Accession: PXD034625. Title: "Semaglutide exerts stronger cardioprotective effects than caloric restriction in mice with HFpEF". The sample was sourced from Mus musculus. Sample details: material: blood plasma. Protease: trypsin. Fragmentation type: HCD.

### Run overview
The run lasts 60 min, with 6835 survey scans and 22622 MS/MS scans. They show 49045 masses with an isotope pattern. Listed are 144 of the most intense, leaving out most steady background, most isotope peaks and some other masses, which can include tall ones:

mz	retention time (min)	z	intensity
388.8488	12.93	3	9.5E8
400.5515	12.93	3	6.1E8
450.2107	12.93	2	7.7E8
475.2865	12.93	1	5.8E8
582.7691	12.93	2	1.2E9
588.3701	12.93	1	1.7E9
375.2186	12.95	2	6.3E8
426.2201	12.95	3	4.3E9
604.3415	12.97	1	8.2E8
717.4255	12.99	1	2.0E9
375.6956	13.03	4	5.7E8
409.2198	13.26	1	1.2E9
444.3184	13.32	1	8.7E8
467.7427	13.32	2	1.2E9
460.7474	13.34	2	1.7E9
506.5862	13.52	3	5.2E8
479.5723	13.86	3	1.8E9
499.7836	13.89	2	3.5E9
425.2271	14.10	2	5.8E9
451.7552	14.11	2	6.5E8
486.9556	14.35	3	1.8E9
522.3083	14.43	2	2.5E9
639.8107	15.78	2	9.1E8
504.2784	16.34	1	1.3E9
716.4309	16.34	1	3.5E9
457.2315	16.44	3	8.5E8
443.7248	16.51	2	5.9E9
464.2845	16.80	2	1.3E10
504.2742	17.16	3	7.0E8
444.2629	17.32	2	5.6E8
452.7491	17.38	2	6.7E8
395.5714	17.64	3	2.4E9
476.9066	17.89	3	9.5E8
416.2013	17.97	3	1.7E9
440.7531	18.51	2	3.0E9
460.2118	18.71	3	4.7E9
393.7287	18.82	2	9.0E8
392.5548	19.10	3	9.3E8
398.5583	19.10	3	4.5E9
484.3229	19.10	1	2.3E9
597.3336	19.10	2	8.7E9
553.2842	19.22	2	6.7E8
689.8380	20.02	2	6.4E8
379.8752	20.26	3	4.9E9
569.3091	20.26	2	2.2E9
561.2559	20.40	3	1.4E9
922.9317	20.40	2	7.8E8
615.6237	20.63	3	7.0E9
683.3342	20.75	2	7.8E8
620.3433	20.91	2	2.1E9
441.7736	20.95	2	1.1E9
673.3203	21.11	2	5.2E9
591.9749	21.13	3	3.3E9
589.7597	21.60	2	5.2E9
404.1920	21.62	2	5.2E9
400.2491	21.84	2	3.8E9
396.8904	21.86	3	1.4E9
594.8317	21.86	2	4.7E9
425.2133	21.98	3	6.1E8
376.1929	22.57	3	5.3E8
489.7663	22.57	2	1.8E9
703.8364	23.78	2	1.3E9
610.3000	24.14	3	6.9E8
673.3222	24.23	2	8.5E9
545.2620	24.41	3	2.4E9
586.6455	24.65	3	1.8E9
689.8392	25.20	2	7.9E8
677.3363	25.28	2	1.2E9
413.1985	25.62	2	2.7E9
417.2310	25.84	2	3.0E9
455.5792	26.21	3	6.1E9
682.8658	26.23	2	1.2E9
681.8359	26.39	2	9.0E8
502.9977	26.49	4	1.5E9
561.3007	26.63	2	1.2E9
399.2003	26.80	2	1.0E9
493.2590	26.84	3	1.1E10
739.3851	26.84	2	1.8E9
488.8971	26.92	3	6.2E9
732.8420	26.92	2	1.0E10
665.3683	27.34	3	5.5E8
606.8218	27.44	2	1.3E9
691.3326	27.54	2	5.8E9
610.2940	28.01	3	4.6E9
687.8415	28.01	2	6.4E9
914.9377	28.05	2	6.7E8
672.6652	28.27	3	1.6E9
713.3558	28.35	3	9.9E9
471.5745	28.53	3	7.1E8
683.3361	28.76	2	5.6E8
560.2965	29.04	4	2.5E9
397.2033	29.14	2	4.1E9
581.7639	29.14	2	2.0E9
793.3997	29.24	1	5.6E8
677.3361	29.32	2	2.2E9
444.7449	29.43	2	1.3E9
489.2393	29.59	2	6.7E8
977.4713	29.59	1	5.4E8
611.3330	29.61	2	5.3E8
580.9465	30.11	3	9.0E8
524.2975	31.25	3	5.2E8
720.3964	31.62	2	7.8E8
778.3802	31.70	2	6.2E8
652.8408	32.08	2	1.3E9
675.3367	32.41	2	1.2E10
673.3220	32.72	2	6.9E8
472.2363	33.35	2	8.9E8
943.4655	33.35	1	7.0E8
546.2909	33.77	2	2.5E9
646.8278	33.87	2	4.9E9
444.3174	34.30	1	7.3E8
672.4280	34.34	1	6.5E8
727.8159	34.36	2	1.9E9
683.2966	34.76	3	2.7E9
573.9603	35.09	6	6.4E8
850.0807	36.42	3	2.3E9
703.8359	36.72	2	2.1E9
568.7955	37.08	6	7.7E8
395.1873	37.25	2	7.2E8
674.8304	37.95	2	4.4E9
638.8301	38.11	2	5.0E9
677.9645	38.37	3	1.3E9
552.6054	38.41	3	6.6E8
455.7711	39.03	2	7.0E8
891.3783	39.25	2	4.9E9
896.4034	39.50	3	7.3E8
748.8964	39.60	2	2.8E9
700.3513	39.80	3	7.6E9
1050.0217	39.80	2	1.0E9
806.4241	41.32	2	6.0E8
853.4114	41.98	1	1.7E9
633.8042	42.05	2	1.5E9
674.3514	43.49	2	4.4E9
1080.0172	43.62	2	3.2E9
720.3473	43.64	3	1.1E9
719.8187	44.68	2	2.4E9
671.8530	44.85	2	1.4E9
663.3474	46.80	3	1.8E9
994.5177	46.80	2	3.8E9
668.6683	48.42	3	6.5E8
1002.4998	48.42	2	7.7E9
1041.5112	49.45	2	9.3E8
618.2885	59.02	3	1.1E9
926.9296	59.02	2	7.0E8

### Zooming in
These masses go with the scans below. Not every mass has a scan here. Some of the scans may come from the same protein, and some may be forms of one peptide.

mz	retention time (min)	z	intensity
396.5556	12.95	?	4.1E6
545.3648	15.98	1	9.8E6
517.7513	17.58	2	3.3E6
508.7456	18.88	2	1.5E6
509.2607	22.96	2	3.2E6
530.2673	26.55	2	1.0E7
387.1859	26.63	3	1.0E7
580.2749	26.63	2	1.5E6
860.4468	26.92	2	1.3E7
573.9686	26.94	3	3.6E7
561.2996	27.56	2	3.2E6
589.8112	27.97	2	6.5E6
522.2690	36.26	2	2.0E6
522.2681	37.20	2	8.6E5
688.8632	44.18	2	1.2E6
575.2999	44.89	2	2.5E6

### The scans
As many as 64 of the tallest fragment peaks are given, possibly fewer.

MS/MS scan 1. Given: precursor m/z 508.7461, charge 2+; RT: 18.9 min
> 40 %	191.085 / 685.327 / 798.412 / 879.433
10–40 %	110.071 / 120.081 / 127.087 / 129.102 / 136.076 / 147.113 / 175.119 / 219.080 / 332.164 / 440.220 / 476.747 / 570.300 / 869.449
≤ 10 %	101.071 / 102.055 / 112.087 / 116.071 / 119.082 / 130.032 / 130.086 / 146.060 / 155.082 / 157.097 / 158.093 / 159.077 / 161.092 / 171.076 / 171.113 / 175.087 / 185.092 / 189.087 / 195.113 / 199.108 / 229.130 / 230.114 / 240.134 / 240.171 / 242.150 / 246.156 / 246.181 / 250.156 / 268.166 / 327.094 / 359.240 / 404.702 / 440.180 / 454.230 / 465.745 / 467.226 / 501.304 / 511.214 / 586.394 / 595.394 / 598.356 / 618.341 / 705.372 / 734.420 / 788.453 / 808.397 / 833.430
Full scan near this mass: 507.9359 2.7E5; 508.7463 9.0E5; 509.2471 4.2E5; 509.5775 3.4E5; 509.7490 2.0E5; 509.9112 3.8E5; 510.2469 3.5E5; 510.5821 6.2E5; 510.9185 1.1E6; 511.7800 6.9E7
Top candidate: M(ox)ALDN(-nh3)GGLAR (confidence 70%)
Identified fragments:
* 685.327 = y7
* 798.412 = y8
* 191.085 = a2
* 219.080 = b2
* 869.449 = y9
* 570.300 = y6
* 175.119 = y1
* 476.747 = precursor-CH4SO++
* 332.164 = b3
* 268.166 = b3-CH4SO
* 155.082 = b2-CH4SO
* 246.156 = y2
* 327.094 = DN(-nh3)GG internal
* 158.093 = y1-NH3
* 359.240 = y3
* 171.113 = GL internal
* 242.150 = GLA internal
* 112.087 = immonium R-NH3
* 229.130 = y2-NH3

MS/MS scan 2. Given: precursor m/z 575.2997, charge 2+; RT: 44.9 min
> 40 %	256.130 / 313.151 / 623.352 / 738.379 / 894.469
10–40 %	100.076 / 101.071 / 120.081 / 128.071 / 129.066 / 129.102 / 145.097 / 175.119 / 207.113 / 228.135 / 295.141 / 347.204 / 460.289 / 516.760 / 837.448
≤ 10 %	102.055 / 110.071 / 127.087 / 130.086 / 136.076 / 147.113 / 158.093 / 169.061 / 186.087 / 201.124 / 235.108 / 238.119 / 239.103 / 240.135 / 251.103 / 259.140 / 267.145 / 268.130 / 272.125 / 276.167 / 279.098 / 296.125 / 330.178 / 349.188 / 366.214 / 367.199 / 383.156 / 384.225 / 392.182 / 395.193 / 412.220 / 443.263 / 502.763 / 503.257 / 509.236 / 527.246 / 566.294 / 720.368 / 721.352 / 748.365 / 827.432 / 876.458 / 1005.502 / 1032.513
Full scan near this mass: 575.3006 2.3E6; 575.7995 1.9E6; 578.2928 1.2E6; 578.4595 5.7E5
Top candidate: (fo)-VQGVDYLATR (confidence 75%)
Identified fragments:
* 738.379 = y6
* 894.469 = y8
* 313.151 = b3
* 256.130 = b2
* 623.352 = y5
* 101.071 = immonium Q
* 347.204 = y3
* 100.076 = a1
* 837.448 = y7
* 128.071 = b1
* 460.289 = y4
* 175.119 = y1
* 295.141 = b3-H2O
* 228.135 = a2
* 276.167 = y2
* 238.119 = b2-H2O
* 296.125 = b3-NH3
* 412.220 = b4
* 1005.502 = y9-NH3
* 502.763 = y9-H2O++
* 566.294 = precursor-H2O++
* 136.076 = immonium Y
* 330.178 = y3-NH3
* 503.257 = y9-NH3++
* 259.140 = y2-NH3
* 392.182 = DYL internal
* 509.236 = b5-H2O
* 158.093 = y1-NH3
* 279.098 = DY internal
* 720.368 = y6-H2O
* 239.103 = b2-NH3
* 384.225 = a4
* 876.458 = y8-H2O
* 527.246 = b5
* 721.352 = y6-NH3
* 251.103 = DY-CO internal
* 395.193 = b4-NH3
* 186.087 = QG internal
* 443.263 = y4-NH3
* 272.125 = GVD internal

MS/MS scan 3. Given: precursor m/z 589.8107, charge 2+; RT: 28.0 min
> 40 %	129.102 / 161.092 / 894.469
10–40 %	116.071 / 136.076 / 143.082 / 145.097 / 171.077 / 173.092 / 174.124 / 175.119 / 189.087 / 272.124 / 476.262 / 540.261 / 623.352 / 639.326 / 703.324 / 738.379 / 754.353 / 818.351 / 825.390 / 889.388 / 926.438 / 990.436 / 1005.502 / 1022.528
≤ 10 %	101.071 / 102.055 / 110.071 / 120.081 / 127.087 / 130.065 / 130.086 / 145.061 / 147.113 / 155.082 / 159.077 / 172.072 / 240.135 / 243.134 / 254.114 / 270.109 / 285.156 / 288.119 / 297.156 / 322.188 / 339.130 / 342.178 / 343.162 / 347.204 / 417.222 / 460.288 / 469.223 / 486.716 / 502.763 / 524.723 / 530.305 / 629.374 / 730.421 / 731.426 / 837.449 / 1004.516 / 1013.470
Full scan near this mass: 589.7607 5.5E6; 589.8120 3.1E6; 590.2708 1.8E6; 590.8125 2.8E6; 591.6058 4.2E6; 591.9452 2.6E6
Top candidate: (cam)-VQGVDYLATR (confidence 90%)
Identified fragments:
* 129.102 = a1
* 894.469 = y8
* 175.119 = y1
* 272.124 = GVD internal
* 623.352 = y5
* 1022.528 = y9
* 1005.502 = y9-NH3
* 738.379 = y6
* 136.076 = immonium Y
* 285.156 = b2
* 101.071 = immonium Q
* 342.178 = b3
* 837.449 = y7
* 460.288 = y4
* 347.204 = y3
* 502.763 = y9-H2O++

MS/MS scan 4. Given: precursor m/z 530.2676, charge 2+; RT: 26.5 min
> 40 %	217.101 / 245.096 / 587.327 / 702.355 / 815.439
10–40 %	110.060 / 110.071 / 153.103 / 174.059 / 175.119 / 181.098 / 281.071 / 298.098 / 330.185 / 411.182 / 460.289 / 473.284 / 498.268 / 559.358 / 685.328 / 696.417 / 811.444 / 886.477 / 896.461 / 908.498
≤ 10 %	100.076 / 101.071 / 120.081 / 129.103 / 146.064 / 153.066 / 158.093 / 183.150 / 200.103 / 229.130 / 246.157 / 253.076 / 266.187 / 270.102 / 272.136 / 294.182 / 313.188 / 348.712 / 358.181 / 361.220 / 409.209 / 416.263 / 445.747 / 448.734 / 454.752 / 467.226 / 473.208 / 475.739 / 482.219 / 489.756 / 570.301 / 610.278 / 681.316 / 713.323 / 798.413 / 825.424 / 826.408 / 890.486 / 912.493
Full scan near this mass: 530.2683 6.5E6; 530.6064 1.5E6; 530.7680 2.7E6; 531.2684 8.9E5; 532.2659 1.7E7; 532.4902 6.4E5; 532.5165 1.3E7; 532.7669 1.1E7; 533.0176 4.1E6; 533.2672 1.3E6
Top candidate: (+26)-M(ox)ALDNGGLAR (confidence 90%)
Identified fragments:
* 702.355 = y7
* 815.439 = y8
* 245.096 = b2
* 217.101 = a2
* 587.327 = y6
* 498.268 = precursor-CH4SO++
* 175.119 = y1
* 181.098 = b2-CH4SO
* 473.284 = y5
* 330.185 = a3
* 886.477 = y9
* 174.059 = b1
* 685.328 = y7-NH3
* 798.413 = y8-NH3
* 146.064 = a1
* 416.263 = y4
* 409.209 = b4-CH4SO
* 246.157 = y2
* 158.093 = y1-NH3
* 570.301 = y6-NH3
* 294.182 = b3-CH4SO
* 473.208 = b4
* 229.130 = y2-NH3
* 358.181 = b3

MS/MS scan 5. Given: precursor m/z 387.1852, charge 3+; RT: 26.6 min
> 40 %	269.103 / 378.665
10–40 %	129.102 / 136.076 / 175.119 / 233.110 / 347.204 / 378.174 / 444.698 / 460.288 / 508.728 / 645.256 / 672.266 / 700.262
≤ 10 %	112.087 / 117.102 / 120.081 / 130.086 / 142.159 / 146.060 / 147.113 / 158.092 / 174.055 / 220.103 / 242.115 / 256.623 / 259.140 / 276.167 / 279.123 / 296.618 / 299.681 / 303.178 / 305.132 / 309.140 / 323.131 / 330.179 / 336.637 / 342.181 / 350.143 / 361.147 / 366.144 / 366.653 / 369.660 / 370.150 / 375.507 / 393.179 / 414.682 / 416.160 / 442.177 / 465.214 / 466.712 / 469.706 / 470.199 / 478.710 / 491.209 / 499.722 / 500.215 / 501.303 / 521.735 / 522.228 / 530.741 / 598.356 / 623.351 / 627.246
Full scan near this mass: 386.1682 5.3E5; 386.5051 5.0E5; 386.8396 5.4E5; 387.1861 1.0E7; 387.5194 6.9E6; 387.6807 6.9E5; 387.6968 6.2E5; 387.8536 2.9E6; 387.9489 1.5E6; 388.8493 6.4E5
Compared with scan 3, this peptide measures about 19.07 Da lighter. Recurring here: scan 3's y1, y3, y4 and y5.
Top candidate: VQGVDYLATR + a calcium ion in place of two protons (+37.947 Da) (site open) (confidence 90%)
Identified fragments:
* 347.204 = y3
* 672.266 = a6
* 175.119 = y1
* 460.288 = y4
* 700.262 = b6
* 136.076 = immonium Y
* 276.167 = y2
* 530.741 = y9++
* 623.351 = y5
* 158.092 = y1-NH3
* 259.140 = y2-NH3
* 112.087 = immonium R-NH3
* 522.228 = y9-NH3++
* 466.712 = y8++
* 521.735 = y9-H2O++
* 330.179 = y3-NH3

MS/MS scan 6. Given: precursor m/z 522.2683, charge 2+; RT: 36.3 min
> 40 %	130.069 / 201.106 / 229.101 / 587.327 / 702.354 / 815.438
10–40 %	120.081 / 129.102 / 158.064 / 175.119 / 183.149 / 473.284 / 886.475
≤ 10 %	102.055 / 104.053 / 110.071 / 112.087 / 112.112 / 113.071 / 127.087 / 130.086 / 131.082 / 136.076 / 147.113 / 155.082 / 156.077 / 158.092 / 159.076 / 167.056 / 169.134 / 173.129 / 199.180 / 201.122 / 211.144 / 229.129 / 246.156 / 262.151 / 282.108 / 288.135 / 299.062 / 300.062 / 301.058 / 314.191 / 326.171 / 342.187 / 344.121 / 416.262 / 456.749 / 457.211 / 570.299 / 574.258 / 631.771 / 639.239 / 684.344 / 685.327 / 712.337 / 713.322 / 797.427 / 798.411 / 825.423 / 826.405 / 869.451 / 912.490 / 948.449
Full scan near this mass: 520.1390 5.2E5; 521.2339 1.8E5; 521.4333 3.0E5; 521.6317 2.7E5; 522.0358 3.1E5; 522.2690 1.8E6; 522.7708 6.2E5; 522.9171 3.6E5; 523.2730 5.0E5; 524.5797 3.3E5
Compared with scan 4, the neutral mass is about 16.00 Da lighter. Shared peaks include that scan's y1, y2, y4, y5, y6, y7, y8 and y9. Shifted by that mass: scan 4's b1 to 158.064, b2 to 229.101, b3 to 342.187, b4 to 457.211.
Top candidate: (+26)-MALDNGGLAR (confidence 90%)
Identified fragments:
* 130.069 = a1
* 815.438 = y8
* 229.101 = b2
* 702.354 = y7
* 201.106 = a2
* 587.327 = y6
* 886.475 = y9
* 158.064 = b1
* 175.119 = y1
* 473.284 = y5
* 685.327 = y7-NH3
* 798.411 = y8-NH3
* 104.053 = immonium M
* 457.211 = b4
* 570.299 = y6-NH3
* 416.262 = y4
* 229.129 = y2-NH3
* 246.156 = y2
* 342.187 = b3
* 797.427 = y8-H2O
* 158.092 = y1-NH3
* 684.344 = y7-H2O
* 112.087 = immonium R-NH3
* 869.451 = y9-NH3
* 314.191 = a3
* 344.121 = DNGG internal

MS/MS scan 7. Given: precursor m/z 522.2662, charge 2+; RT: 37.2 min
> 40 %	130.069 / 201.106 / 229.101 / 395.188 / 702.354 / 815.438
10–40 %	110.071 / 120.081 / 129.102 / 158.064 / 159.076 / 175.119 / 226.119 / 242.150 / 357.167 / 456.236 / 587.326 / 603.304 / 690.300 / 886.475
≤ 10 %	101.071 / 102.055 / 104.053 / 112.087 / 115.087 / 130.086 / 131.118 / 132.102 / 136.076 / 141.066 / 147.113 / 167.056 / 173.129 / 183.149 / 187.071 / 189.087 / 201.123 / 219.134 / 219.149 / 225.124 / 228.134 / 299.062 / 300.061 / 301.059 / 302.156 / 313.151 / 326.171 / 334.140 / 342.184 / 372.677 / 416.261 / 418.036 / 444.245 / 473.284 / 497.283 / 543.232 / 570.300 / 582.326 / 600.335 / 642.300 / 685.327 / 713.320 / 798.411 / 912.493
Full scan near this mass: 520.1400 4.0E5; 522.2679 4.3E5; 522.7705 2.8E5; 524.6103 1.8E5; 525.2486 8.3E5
Same precursor as scan 6. Recurring here: scan 6's b3, y1, y4, y5, y6, y7, y8 and y9.
Top candidate: (+26)-MALDNGGLAR (confidence 85%)
Identified fragments:
* 130.069 = a1
* 815.438 = y8
* 229.101 = b2
* 702.354 = y7
* 201.106 = a2
* 587.326 = y6
* 175.119 = y1
* 886.475 = y9
* 158.064 = b1
* 242.150 = GLA internal
* 473.284 = y5
* 112.087 = immonium R-NH3
* 104.053 = immonium M
* 798.411 = y8-NH3
* 685.327 = y7-NH3
* 570.300 = y6-NH3
* 416.261 = y4
* 228.134 = GGL internal
* 342.184 = b3

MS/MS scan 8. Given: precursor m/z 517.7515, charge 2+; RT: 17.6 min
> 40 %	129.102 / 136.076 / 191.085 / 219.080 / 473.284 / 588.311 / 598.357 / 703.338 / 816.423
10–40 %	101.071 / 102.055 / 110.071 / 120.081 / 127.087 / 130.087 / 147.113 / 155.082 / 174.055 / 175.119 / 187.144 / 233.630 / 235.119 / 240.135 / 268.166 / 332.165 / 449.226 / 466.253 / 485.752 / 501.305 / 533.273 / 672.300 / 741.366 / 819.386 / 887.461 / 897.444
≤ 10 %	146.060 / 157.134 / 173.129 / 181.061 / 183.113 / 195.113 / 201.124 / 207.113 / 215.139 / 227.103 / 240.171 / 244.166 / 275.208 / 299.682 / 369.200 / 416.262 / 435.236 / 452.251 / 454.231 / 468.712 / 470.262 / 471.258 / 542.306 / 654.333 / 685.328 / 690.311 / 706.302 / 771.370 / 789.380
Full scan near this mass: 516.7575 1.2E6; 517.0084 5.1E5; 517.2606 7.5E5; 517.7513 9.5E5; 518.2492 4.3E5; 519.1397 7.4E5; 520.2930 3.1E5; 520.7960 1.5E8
Relative to scan 4, the neutral mass is about 25.03 Da lighter. The peaks in common include that scan's y1, y4 and y5.
Top candidate: M(ox)ALDN(deam)GGLAR (confidence 99%)
Identified fragments:
* 703.338 = y7
* 191.085 = a2
* 588.311 = y6
* 816.423 = y8
* 473.284 = y5
* 219.080 = b2
* 175.119 = y1
* 332.165 = b3
* 887.461 = y9
* 268.166 = b3-CH4SO
* 485.752 = precursor-CH4SO++
* 155.082 = b2-CH4SO
* 416.262 = y4
* 685.328 = y7-H2O

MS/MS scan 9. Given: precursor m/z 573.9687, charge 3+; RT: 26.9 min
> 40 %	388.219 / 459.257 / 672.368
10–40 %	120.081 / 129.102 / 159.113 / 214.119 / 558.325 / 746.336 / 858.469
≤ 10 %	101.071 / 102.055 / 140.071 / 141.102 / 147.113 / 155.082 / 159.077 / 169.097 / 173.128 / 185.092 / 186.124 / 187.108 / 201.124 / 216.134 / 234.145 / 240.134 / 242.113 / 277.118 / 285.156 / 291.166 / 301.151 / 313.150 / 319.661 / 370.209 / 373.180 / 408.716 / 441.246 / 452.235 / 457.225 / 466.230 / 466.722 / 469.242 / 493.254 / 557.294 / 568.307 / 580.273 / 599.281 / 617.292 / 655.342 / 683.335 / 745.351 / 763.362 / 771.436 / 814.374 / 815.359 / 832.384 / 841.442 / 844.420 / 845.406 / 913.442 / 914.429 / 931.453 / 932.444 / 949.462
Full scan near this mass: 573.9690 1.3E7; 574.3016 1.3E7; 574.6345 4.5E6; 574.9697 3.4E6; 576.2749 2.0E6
Top candidate: QTEKFEVSVNVAPGSK (confidence 99%)
Identified fragments:
* 388.219 = y4
* 459.257 = y5
* 672.368 = y7
* 120.081 = immonium F
* 129.102 = y1-H2O
* 558.325 = y6
* 746.336 = b6-NH3
* 159.113 = VS-CO internal
* 214.119 = VN internal
* 858.469 = y9
* 186.124 = VN-CO internal
* 771.436 = y8
* 102.055 = immonium E
* 370.209 = y4-H2O
* 187.108 = VS internal
* 291.166 = y3
* 234.145 = y2
* 931.453 = b8-H2O
* 617.292 = b5-NH3
* 242.113 = PGS internal
* 745.351 = b6-H2O
* 466.230 = b8-H2O++
* 441.246 = y5-H2O
* 763.362 = b6
* 932.444 = b8-NH3
* 101.071 = a1
* 845.406 = b7-NH3
* 655.342 = y7-NH3
* 301.151 = SVN internal
* 949.462 = b8
* 169.097 = AP internal
* 285.156 = NVA internal
* 147.113 = y1
* 373.180 = b6-H2O++
* 277.118 = FE internal
* 469.242 = b4-H2O
* 844.420 = b7-H2O
* 141.102 = AP-CO internal
* 313.150 = APGS internal
* 155.082 = PG internal
* 841.442 = y9-NH3
* 466.722 = b8-NH3++
* 216.134 = y2-H2O

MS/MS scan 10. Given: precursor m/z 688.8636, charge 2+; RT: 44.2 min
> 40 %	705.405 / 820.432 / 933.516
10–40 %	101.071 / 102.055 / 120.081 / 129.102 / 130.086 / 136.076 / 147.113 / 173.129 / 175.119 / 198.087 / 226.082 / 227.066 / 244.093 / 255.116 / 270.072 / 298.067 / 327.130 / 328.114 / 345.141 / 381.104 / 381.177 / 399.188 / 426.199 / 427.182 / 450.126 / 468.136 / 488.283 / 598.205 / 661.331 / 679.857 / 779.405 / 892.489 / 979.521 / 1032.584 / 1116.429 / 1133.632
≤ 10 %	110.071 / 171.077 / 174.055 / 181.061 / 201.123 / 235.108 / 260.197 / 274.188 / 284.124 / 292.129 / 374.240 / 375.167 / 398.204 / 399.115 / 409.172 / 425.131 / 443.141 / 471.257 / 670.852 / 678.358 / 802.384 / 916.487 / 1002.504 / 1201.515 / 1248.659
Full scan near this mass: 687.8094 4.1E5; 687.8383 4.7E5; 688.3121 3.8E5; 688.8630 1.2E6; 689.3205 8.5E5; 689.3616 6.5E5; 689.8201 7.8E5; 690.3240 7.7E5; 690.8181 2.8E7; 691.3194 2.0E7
Top candidate: QDTVLNGDFIVR (confidence 99%)
Identified fragments:
* 933.516 = y8
* 820.432 = y7
* 120.081 = immonium F
* 1133.632 = y10
* 1032.584 = y9
* 244.093 = b2
* 327.130 = b3-H2O
* 679.857 = precursor-H2O++
* 175.119 = y1
* 173.129 = TV-CO internal
* 101.071 = a1
* 345.141 = b3
* 226.082 = b2-H2O
* 227.066 = b2-NH3
* 328.114 = b3-NH3
* 426.199 = b4-H2O
* 427.182 = b4-NH3
* 201.123 = TV internal
* 1248.659 = y11
* 274.188 = y2
* 916.487 = y8-NH3

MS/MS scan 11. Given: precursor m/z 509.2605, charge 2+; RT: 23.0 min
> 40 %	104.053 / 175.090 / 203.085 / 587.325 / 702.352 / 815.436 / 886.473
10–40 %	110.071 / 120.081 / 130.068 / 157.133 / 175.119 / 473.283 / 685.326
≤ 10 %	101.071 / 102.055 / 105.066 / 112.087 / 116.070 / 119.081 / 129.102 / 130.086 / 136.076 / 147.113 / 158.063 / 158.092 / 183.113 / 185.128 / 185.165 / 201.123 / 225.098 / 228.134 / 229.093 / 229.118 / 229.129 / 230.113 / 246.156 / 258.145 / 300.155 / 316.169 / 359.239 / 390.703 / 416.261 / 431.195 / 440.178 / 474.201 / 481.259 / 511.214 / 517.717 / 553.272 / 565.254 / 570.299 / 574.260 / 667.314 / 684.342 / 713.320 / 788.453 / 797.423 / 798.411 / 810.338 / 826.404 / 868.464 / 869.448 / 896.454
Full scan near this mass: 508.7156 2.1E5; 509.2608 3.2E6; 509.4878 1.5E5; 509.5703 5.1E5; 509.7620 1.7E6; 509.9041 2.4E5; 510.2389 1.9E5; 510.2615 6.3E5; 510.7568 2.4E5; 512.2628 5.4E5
Relative to scan 7, this peptide measures about 26.01 Da lighter. Shared peaks include that scan's y1, y4, y5, y6, y7, y8 and y9. Moved by the same mass: scan 7's b2 to 203.085, b3 to 316.169.
Top candidate: MALDNGGLAR (confidence 99%)
Identified fragments:
* 702.352 = y7
* 815.436 = y8
* 175.090 = a2
* 587.325 = y6
* 203.085 = b2
* 104.053 = immonium M
* 886.473 = y9
* 473.283 = y5
* 175.119 = y1
* 685.326 = y7-NH3
* 157.133 = AL-CO internal
* 416.261 = y4
* 229.118 = LD internal
* 570.299 = y6-NH3
* 316.169 = b3
* 201.123 = LD-CO internal
* 185.128 = AL internal
* 798.411 = y8-NH3
* 246.156 = y2
* 300.155 = ALD internal
* 869.448 = y9-NH3
* 229.129 = y2-NH3
* 359.239 = y3
* 797.423 = y8-H2O
* 684.342 = y7-H2O
* 868.464 = y9-H2O
* 158.092 = y1-NH3
* 431.195 = b4
* 228.134 = GGL internal
* 112.087 = immonium R-NH3
* 229.093 = NGG internal

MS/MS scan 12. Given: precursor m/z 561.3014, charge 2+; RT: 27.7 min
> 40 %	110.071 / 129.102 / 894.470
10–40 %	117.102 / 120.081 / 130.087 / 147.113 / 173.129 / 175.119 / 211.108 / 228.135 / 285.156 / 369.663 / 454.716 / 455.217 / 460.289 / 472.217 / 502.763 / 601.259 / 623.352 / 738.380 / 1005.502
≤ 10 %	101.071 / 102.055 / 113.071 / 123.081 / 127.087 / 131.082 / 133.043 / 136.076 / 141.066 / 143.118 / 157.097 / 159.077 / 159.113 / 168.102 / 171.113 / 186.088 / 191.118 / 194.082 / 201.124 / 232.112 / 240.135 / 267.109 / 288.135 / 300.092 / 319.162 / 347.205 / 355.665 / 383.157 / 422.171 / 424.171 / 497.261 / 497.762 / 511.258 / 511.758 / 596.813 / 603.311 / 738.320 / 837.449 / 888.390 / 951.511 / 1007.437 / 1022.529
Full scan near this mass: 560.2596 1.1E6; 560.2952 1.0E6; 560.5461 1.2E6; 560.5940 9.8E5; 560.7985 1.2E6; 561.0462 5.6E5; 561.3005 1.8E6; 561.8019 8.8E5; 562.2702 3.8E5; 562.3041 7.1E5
Against scan 3, this peptide measures about 57.02 Da lighter. Shared peaks include scan 3's y1, y3, y4, y5, y6, y7, y8 and y9. Moved by the same mass: scan 3's b2 to 228.135, b3 to 285.156.
Top candidate: VQGVDYLATR (confidence 99%)
Identified fragments:
* 894.470 = y8
* 623.352 = y5
* 738.380 = y6
* 228.135 = b2
* 1005.502 = y9-NH3
* 502.763 = y9-H2O++
* 175.119 = y1
* 211.108 = b2-NH3
* 285.156 = b3
* 460.289 = y4
* 347.205 = y3
* 837.449 = y7
* 101.071 = immonium Q
* 136.076 = immonium Y
* 1022.529 = y9
Another precursor seems to contribute: RAEDEHLGILGPPIHANVGDK, charge 4, m/z 560.30; its peaks: y1 147.113, y3 319.162, b4 472.217, b5 601.259, y6 603.311, b6 738.320

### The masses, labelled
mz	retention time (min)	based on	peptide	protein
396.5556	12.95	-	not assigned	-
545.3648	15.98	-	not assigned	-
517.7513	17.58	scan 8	M(ox)ALDN(deam)GGLAR	Itih4
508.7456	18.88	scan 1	M(ox)ALDN(-nh3)GGLAR (uncertain)	Itih4, if the peptide is right
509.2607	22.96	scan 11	MALDNGGLAR	Itih4
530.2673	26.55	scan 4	(+26)-M(ox)ALDNGGLAR	Itih4
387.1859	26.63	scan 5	VQGVDYLATR and a calcium ion in place of two protons (+37.947 Da), position not fixed by the fragments	Itih4
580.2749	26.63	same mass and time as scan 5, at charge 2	VQGVDYLATR + a calcium ion in place of two protons (+37.947 Da) (site open)	Itih4
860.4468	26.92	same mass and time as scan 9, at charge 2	QTEKFEVSVNVAPGSK	Itih4
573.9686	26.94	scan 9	QTEKFEVSVNVAPGSK	Itih4
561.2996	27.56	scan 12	VQGVDYLATR	Itih4
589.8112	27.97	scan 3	(cam)-VQGVDYLATR	Itih4
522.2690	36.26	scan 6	(+26)-MALDNGGLAR	Itih4
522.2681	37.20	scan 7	(+26)-MALDNGGLAR	Itih4
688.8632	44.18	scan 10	QDTVLNGDFIVR	Itih4
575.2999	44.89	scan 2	(fo)-VQGVDYLATR (uncertain)	Itih4, if the peptide is right

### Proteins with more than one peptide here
- Scans 3, 4, 5, 6, 7, 8, 9, 10, 11 and 12: 4 peptides of Inter alpha-trypsin inhibitor, heavy chain 4 (Itih4, A6X935). These scans cover residues 124-139, 229-240, 429-438 and 911-920 of its 942 residues. Scans 1 and 2 may belong here too.